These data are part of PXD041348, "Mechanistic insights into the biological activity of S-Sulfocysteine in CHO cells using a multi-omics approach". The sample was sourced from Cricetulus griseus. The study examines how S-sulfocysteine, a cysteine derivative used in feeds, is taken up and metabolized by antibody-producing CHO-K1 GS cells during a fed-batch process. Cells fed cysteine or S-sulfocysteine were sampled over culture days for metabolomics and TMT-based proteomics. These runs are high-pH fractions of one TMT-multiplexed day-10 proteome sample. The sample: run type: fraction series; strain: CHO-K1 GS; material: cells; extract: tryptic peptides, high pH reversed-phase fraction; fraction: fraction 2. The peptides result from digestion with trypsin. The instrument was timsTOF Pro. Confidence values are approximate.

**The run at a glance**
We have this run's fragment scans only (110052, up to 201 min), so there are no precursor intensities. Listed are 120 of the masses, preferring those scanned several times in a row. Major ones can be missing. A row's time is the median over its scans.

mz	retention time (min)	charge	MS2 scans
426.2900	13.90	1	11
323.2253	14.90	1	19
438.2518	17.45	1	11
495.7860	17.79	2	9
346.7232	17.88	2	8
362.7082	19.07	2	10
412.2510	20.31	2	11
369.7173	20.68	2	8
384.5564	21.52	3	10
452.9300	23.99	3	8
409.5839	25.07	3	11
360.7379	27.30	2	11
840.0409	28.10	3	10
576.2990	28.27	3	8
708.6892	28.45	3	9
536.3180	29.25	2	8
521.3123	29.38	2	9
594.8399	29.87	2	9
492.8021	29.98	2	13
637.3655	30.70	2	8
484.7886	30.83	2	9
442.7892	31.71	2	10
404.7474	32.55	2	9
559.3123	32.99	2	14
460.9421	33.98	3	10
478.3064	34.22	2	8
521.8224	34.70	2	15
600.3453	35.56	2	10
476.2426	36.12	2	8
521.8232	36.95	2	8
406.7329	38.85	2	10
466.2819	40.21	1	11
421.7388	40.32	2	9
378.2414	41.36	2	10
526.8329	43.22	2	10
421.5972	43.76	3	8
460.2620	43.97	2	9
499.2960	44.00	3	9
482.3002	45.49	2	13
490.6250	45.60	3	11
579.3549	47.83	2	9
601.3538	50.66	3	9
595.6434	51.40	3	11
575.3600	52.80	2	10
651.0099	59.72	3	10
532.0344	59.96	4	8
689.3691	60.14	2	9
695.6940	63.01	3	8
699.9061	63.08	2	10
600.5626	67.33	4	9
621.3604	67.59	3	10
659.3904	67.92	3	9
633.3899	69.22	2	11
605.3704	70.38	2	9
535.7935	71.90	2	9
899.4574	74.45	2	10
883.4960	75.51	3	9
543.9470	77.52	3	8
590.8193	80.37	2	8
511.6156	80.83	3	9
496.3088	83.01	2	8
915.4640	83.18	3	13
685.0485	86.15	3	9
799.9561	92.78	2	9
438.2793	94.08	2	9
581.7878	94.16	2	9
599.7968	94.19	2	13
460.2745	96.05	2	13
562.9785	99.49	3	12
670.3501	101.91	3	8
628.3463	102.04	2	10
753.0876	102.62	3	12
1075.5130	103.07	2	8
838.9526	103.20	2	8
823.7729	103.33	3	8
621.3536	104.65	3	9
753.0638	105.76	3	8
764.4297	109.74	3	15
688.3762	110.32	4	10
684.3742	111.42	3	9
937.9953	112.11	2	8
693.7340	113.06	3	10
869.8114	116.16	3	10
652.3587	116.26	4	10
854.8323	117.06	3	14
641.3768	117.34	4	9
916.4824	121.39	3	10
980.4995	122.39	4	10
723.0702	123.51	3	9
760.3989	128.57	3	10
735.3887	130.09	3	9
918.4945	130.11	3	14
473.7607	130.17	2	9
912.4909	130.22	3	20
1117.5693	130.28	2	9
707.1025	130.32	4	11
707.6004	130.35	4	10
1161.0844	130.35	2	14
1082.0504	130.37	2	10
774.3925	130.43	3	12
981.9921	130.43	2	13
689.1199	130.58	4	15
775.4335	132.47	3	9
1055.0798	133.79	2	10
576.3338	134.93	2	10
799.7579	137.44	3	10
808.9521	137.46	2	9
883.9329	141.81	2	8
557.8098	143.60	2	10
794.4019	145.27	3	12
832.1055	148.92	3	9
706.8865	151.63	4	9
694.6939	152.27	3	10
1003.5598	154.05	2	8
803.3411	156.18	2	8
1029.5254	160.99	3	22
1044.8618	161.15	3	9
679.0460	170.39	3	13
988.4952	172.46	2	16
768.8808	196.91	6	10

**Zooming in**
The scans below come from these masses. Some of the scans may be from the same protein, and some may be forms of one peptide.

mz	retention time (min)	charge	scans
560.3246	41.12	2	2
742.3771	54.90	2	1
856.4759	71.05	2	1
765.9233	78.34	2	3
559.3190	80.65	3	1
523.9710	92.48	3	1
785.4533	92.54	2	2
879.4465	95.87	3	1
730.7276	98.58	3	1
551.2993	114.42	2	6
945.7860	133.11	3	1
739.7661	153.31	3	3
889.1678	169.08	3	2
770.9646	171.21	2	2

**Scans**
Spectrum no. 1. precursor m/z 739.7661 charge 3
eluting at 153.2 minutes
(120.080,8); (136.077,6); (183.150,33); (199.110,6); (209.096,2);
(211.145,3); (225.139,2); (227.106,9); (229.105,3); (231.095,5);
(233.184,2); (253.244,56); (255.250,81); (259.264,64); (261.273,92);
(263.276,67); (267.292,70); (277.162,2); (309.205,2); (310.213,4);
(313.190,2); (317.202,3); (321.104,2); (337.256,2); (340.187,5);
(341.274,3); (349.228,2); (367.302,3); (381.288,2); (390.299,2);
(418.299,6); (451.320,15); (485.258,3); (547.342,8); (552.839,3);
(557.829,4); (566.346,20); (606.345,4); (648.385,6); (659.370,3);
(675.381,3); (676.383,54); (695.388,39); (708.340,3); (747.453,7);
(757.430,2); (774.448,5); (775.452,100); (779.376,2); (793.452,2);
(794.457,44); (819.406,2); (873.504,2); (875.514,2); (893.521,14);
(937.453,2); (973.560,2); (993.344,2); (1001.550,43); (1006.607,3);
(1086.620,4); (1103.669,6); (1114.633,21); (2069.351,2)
Fragment ions: y1 = 451.320, y2 = 566.346, y3 = 695.388, y4 = 794.457, y5 = 893.521, y6 = 1006.607, y7 = 1103.669, b1 = 418.299, b2 = 547.342, b3 = 676.383, b4 = 775.452, b6 = 1001.550, b7 = 1114.633, y5-H2O = 875.514, a1 = 390.299, a3 = 648.385, a4 = 747.453, int(PLV) = 310.213, int(PEL) = 340.187
Proposed peptide: [TMTpro]-IEEVPELPLVVEDK[TMTpro]
Confidence: very high
Alternative assignments: none in contention

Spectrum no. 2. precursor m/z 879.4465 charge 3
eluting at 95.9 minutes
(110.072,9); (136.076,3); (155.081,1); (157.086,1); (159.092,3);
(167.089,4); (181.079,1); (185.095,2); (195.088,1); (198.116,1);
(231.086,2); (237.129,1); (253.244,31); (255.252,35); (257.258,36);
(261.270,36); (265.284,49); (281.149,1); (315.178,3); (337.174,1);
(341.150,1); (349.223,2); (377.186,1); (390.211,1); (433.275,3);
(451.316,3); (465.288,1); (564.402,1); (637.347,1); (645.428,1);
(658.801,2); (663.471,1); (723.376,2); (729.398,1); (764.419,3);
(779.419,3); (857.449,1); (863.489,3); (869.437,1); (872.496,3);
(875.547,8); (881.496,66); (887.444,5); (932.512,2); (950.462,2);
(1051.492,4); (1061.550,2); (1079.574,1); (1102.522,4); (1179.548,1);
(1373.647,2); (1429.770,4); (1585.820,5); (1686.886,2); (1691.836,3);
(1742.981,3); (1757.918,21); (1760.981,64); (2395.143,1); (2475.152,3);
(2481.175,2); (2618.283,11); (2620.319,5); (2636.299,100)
Fragment ions: y4 = 390.211, y10 = 1051.492, y11 = 1179.548, y12^2 = 658.801, y21^2 = 1102.522, b1 = 433.275, b4 = 764.419, b5 = 863.489, b7 = 1079.574, b11^2 = 729.398, b12 = 1585.820, b13 = 1686.886, b14^2 = 887.444, y3-H2O = 315.178, b6-H2O = 932.512, b7-H2O = 1061.550, precursor = 2636.299, imm H = 110.072, imm Y = 136.076, imm W = 159.092
Proposed peptide: [TMTpro]-QPYAVSELAGHQTSAESWGTGR
Confidence: high
Alternative assignments: none in contention

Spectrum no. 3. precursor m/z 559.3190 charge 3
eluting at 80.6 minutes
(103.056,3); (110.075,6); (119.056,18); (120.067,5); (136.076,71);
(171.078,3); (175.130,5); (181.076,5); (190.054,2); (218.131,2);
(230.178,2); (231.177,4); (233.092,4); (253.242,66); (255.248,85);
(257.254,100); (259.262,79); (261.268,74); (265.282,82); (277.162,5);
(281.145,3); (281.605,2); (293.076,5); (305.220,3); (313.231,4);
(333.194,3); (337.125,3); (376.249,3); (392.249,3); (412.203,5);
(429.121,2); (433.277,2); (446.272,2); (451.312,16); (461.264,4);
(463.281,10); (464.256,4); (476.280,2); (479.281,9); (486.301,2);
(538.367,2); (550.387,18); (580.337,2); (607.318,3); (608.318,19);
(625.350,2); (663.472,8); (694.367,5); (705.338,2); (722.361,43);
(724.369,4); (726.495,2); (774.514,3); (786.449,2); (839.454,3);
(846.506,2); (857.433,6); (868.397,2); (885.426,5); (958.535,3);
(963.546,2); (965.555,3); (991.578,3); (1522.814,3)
Fragment ions: y1 = 451.312, y2 = 550.387, y3 = 663.472, b1 = 392.249, b2 = 479.281, b3 = 608.318, b4 = 722.361, b5 = 885.426, y4-NH3 = 774.514, b2-H2O = 461.264, b4-NH3 = 705.338, b5-NH3 = 868.397, a4 = 694.367, a5 = 857.433, imm Y = 136.076
Proposed peptide: [TMTpro]-SSENYQIVK[TMTpro]
Confidence: very high
Alternative assignments: none in contention

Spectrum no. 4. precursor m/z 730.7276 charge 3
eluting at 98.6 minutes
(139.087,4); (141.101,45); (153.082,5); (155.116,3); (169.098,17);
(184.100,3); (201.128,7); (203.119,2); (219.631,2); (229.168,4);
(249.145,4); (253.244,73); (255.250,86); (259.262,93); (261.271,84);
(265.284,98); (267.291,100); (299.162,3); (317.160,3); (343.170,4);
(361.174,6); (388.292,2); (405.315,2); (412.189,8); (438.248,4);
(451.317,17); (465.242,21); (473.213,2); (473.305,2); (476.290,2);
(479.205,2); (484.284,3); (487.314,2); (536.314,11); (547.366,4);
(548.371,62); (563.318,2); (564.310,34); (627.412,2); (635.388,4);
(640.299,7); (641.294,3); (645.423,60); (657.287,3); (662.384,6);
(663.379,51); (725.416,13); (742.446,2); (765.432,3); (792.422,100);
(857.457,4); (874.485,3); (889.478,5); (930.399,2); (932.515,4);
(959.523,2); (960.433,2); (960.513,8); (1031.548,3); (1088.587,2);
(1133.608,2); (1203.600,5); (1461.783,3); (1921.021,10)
Fragment ions: y1 = 451.317, y2 = 548.371, y3 = 645.423, y5 = 874.485, b1 = 465.242, b2 = 564.310, b3 = 663.379, b4 = 792.422, b5 = 889.478, b6 = 960.513, b7 = 1031.548, b8 = 1088.587, b9 = 1203.600, y3-H2O = 627.412, y4-NH3 = 742.446, y5-NH3 = 857.457, a2 = 536.314, a3 = 635.388, a6 = 932.515
Proposed peptide: [TMTpro]-C[Carbamidomethyl]VVEPAAGDLDNPPK[TMTpro]
Confidence: very high
Alternative assignments: none in contention

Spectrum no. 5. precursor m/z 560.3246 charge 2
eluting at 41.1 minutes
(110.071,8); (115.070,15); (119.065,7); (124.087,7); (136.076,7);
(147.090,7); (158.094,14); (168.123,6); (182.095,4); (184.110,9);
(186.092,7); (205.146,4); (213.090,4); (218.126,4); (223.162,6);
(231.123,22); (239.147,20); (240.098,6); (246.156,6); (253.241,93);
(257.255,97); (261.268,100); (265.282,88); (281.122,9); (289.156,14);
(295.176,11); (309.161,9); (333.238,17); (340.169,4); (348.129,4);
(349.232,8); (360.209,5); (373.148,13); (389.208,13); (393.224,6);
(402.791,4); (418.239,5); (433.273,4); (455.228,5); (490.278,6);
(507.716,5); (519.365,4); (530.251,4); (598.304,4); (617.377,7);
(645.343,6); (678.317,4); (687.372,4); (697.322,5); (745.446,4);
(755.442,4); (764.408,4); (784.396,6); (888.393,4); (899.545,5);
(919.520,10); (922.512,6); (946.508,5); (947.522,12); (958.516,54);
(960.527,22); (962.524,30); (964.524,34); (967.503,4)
Fragment ions: no ion series assigned
Proposed peptide: none found

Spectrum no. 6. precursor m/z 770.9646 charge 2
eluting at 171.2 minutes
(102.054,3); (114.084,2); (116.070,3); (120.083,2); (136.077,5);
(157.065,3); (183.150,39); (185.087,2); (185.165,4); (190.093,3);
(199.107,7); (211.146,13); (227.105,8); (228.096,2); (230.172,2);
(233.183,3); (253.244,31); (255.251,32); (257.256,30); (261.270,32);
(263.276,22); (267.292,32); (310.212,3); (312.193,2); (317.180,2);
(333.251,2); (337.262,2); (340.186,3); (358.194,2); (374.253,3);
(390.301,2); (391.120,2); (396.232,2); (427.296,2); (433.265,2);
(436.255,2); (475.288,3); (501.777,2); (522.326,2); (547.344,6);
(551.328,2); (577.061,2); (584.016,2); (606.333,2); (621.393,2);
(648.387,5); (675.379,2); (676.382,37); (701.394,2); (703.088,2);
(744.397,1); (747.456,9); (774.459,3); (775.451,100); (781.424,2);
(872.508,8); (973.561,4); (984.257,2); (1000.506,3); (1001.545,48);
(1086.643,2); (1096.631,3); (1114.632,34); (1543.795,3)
Relative to scan 1, the neutral mass is about 676.36 Da lighter. Shared peaks include scan 1's b2, b3, b4, b6 and b7. Moved by the same mass: scan 1's y7 to 427.296 (y4 here).
Fragment ions: y4 = 427.296, b2 = 547.344, b3 = 676.382, b4 = 775.451, b5 = 872.508, b6 = 1001.545, b7 = 1114.632, b7-H2O = 1096.631, a1 = 390.301, a3 = 648.387, a4 = 747.456, a7 = 1086.643, int(LP-CO) = 183.150, int(PE-CO) = 199.107, int(LP) = 211.146, int(PE) = 227.105, int(PLV) = 310.212, int(PEL) = 340.186, imm E = 102.054
Proposed peptide: [TMTpro]-IEEVPELPLVV
Confidence: very high
Alternative assignments: none in contention

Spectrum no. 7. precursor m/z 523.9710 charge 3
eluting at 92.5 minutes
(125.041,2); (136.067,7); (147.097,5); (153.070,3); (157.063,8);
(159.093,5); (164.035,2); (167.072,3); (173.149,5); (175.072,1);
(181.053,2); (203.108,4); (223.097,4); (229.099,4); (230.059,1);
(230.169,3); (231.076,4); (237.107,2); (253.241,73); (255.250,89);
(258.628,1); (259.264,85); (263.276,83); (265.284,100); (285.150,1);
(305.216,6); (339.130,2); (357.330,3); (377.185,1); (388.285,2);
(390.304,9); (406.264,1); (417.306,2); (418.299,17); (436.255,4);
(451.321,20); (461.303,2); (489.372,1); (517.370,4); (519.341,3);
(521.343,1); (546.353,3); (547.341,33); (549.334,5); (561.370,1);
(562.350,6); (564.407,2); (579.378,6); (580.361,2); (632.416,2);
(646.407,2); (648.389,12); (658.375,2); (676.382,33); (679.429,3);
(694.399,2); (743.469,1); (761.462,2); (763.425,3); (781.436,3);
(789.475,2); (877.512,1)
Fragment ions: y1 = 451.321, y2 = 579.378, y3 = 694.399, y4 = 781.436, b1 = 418.299, b2 = 547.341, b3 = 676.382, b4 = 789.475, y2-H2O = 561.370, y2-NH3 = 562.350, y4-H2O = 763.425, b3-H2O = 658.375, a1 = 390.304, a2 = 519.341, a3 = 648.389, whole tag = 305.216
Proposed peptide: [TMTpro]-LEELSDQK[TMTpro]
Confidence: very high
Alternative assignments: none in contention

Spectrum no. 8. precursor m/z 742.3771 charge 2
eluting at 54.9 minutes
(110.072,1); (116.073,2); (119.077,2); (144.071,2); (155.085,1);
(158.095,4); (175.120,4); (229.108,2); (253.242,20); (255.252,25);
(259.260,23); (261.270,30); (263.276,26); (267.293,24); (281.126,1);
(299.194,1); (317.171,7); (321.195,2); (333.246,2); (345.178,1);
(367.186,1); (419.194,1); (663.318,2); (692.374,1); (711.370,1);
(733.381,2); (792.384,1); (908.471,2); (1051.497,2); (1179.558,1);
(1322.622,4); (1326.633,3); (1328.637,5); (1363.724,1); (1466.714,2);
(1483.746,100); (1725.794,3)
Fragment ions: y1 = 175.120, y6 = 663.318, y10 = 1051.497, b6 = 908.471, y1-NH3 = 158.095, precursor-H2O^2 = 733.381, precursor = 1483.746
Proposed peptide: [TMTpro]-QTSAESWGTGR
Confidence: moderate
Alternative assignments: none in contention

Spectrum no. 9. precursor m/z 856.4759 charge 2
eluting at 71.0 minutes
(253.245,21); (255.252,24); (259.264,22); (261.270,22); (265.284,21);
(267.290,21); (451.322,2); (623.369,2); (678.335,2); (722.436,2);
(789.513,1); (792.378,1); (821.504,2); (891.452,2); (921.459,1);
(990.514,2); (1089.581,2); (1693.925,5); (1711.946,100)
Fragment ions: y1 = 451.322, y3 = 623.369, y4 = 722.436, y5 = 821.504, b4 = 678.335, b5 = 792.378, b6 = 891.452, b7 = 990.514, b8 = 1089.581, precursor = 1711.946
Proposed peptide: [TMTpro]-SNGDNVVVGDK[TMTpro]
Confidence: high
Alternative assignments: none in contention

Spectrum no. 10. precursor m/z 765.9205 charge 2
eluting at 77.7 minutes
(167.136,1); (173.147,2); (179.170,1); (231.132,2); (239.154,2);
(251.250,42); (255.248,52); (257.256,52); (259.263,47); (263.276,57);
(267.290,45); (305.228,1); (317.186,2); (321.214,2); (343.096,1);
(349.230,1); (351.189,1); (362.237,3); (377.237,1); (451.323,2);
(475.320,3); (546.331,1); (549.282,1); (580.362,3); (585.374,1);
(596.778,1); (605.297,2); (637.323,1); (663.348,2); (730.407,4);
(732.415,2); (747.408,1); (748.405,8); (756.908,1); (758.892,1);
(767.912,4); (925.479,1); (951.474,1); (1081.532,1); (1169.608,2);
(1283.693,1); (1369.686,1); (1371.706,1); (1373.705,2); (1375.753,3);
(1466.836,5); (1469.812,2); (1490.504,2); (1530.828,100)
Fragment ions: y1 = 451.323, y2 = 580.362, y5 = 925.479, y7 = 1169.608, b1 = 362.237, b2 = 475.320, b6 = 951.474, precursor-H2O^2 = 756.908, precursor = 1530.828
Proposed peptide: [TMTpro]-GLMESEEK[TMTpro]
Confidence: high
Alternative assignments: none in contention

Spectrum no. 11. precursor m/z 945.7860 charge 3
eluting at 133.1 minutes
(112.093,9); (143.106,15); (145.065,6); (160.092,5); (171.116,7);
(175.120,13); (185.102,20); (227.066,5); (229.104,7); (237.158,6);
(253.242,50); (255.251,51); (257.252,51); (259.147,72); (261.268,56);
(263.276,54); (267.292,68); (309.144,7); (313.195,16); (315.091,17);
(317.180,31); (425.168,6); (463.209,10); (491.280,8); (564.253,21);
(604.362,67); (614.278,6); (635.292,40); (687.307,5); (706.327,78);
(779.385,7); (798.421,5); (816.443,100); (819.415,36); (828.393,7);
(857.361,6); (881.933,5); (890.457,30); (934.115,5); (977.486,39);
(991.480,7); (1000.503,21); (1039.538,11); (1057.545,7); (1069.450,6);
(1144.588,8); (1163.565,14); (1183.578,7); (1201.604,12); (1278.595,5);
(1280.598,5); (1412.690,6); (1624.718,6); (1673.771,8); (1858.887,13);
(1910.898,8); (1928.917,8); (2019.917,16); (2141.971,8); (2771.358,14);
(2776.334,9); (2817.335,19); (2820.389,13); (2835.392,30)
Fragment ions: y1 = 175.120, y3 = 463.209, y4 = 564.253, y5 = 635.292, y6 = 706.327, y7 = 819.415, y8 = 890.457, y9 = 977.486, y10 = 1163.565, y11 = 1278.595, y19 = 2019.917, b2 = 491.280, b3 = 604.362, b5 = 816.443, b8 = 1057.545, b9 = 1144.588, b10 = 1201.604, b15 = 1858.887, y5-H2O^2 = 309.144, y15-H2O = 1673.771, b5-H2O = 798.421, b8-H2O = 1039.538, b10-H2O = 1183.578, b16-NH3 = 1928.917
Proposed peptide: [TMTpro]-GELPDPSGSGLDQDWSAIAATQC[Carbamidomethyl]R
Confidence: very high
Alternative assignments: none in contention

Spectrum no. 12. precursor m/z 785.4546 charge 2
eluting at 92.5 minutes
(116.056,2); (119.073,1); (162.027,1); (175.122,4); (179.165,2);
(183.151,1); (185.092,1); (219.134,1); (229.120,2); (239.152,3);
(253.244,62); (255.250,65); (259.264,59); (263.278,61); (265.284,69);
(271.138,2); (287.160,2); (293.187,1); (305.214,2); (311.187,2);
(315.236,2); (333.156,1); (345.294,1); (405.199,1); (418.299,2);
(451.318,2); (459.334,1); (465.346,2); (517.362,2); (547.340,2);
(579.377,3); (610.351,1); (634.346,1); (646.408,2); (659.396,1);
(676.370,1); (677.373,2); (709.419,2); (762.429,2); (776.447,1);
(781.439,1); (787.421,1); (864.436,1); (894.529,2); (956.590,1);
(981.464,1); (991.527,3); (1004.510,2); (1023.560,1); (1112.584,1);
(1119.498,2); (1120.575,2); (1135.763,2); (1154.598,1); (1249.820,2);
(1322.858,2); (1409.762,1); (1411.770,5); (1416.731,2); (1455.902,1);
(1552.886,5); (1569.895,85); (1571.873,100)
Same neutral mass as scan 7, in a different charge state and at about the same time. Recurring here: scan 7's b1, b2, y1, y2 and y4.
Fragment ions: y1 = 451.318, y2 = 579.377, y4 = 781.439, y5 = 894.529, y6 = 1023.560, b1 = 418.299, b2 = 547.340, b6 = 991.527, y3-NH3 = 677.373, precursor-H2O^2 = 776.447, precursor = 1569.895, whole tag = 305.214
Proposed peptide: [TMTpro]-LEELSDQK[TMTpro]
Confidence: high
Alternative assignments: none in contention

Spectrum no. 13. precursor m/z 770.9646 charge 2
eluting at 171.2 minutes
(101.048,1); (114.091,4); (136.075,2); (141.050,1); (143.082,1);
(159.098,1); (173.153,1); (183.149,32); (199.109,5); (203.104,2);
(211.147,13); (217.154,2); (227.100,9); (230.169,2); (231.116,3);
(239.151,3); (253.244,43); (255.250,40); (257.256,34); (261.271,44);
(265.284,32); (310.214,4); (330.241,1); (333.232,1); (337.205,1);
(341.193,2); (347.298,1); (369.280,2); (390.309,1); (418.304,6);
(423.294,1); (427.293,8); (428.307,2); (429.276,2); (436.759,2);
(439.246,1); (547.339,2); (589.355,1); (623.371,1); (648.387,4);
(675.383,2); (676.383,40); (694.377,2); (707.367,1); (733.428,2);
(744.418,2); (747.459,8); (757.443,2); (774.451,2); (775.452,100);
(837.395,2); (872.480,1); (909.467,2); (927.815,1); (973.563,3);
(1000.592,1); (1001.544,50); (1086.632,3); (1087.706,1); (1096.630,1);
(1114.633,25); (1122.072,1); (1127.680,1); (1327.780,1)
Same precursor as scan 6 and at about the same time. Recurring here: that scan's b2, b3, b4, b6, b7 and y4.
Fragment ions: y2 = 217.154, y3 = 330.241, y4 = 427.293, b1 = 418.304, b2 = 547.339, b3 = 676.383, b4 = 775.452, b6 = 1001.544, b7 = 1114.633, b4-H2O = 757.443, b7-H2O = 1096.630, a1 = 390.309, a3 = 648.387, a4 = 747.459, a7 = 1086.632, int(PLV) = 310.214, int(LPLV) = 423.294
Proposed peptide: [TMTpro]-IEEVPELPLVV
Confidence: very high
Alternative assignments: none in contention

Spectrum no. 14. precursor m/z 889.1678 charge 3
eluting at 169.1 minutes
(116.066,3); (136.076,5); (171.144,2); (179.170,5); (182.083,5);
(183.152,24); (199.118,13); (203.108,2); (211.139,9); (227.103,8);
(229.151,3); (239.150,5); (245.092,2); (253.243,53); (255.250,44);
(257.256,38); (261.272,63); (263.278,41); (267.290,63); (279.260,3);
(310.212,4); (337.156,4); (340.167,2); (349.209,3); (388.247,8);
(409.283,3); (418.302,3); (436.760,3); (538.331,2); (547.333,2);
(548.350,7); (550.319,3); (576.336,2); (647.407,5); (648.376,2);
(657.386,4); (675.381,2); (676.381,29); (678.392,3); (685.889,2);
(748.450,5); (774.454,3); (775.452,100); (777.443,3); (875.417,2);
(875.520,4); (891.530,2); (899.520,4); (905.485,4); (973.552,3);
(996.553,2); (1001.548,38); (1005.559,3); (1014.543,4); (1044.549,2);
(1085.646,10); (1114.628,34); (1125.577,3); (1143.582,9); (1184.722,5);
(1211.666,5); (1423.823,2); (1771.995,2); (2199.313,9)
Relative to scan 1, the neutral mass is about 448.21 Da heavier. Shared peaks include that scan's b1, b2, b3, b4, b6 and b7. Moved by the same mass: that scan's y1 to 899.520 (y5 here), y2 to 1014.543 (y6 here), y3 to 1143.582 (y7 here).
Fragment ions: y1 = 182.083, y5 = 899.520, y6 = 1014.543, y7 = 1143.582, b1 = 418.302, b2 = 547.333, b3 = 676.381, b4 = 775.452, b6 = 1001.548, b7 = 1114.628, b8 = 1211.666, b10 = 1423.823, b14 = 2199.313, y7-H2O = 1125.577, a3 = 648.376, a6 = 973.552, int(PLV) = 310.212, int(PLVV) = 409.283, int(DK[TMTpro]V) = 647.407, imm Y = 136.076
Proposed peptide: [TMTpro]-IEEVPELPLVVEDK[TMTpro]VEGY
Confidence: very high
Alternative assignments: none in contention

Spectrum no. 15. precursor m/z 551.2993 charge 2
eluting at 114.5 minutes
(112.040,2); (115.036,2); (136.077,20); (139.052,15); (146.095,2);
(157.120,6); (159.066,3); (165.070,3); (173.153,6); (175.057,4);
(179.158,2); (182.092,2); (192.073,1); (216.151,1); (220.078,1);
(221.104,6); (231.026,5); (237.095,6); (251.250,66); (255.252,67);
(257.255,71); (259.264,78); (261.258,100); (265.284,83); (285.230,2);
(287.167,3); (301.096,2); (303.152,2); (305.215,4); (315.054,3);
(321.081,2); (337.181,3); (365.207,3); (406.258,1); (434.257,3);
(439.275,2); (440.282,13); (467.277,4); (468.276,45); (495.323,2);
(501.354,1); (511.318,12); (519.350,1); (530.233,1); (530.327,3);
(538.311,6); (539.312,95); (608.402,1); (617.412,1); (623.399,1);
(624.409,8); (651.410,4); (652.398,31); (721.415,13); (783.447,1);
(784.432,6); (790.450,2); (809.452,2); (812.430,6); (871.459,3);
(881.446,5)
Fragment ions: b1 = 468.276, b2 = 539.312, b3 = 652.398, b4 = 812.430, b5-H2O = 881.446, a1 = 440.282, a2 = 511.318, a3 = 624.409, a4 = 784.432, imm Y = 136.077, whole tag = 305.215
Proposed peptide: [TMTpro]-YAIC[Carbamidomethyl]SAL
Confidence: moderate
Alternative assignments: none in contention

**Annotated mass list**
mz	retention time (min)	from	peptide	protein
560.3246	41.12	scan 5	unknown	-
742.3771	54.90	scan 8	[TMTpro]-QTSAESWGTGR (uncertain)	Rpl4, if the peptide is right
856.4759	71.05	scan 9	[TMTpro]-SNGDNVVVGDK[TMTpro]	Inositol 1,4,5-trisphosphate receptor (A0A8C2LFY5)
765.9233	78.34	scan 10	[TMTpro]-GLMESEEK[TMTpro]	Inositol 1,4,5-trisphosphate receptor (A0A8C2LFY5)
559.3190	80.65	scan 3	[TMTpro]-SSENYQIVK[TMTpro]	Inositol 1,4,5-trisphosphate receptor (A0A8C2LFY5)
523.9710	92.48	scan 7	[TMTpro]-LEELSDQK[TMTpro]	Inositol 1,4,5-trisphosphate receptor (A0A8C2LFY5)
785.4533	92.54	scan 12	[TMTpro]-LEELSDQK[TMTpro]	Inositol 1,4,5-trisphosphate receptor (A0A8C2LFY5)
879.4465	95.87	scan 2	[TMTpro]-QPYAVSELAGHQTSAESWGTGR	Rpl4
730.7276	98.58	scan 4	[TMTpro]-C[Carbamidomethyl]VVEPAAGDLDNPPK[TMTpro]	Inositol 1,4,5-trisphosphate receptor (A0A8C2LFY5)
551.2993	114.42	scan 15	[TMTpro]-YAIC[Carbamidomethyl]SAL (uncertain)	Rpl4, if the peptide is right
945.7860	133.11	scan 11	[TMTpro]-GELPDPSGSGLDQDWSAIAATQC[Carbamidomethyl]R	Inositol 1,4,5-trisphosphate receptor (A0A8C2LFY5)
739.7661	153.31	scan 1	[TMTpro]-IEEVPELPLVVEDK[TMTpro]	Rpl4
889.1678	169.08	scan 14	[TMTpro]-IEEVPELPLVVEDK[TMTpro]VEGY	Rpl4
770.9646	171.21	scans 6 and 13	[TMTpro]-IEEVPELPLVV	Rpl4

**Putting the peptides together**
- Scans 1, 2, 6, 13 and 14: 4 peptides of Large ribosomal subunit protein uL4 (Rpl4, A0A9J7FZF7). These scans cover residues 50-71 and 144-161 of its 423 residues. Scans 8 and 15 may belong here too.
- Scans 3, 4, 7, 9, 10, 11 and 12: 6 peptides of Inositol 1,4,5-trisphosphate receptor (A0A8C2LFY5). These scans cover residues 36-50, 172-182, 540-547, 1167-1175, 1655-1662 and 1706-1729 of its 2672 residues.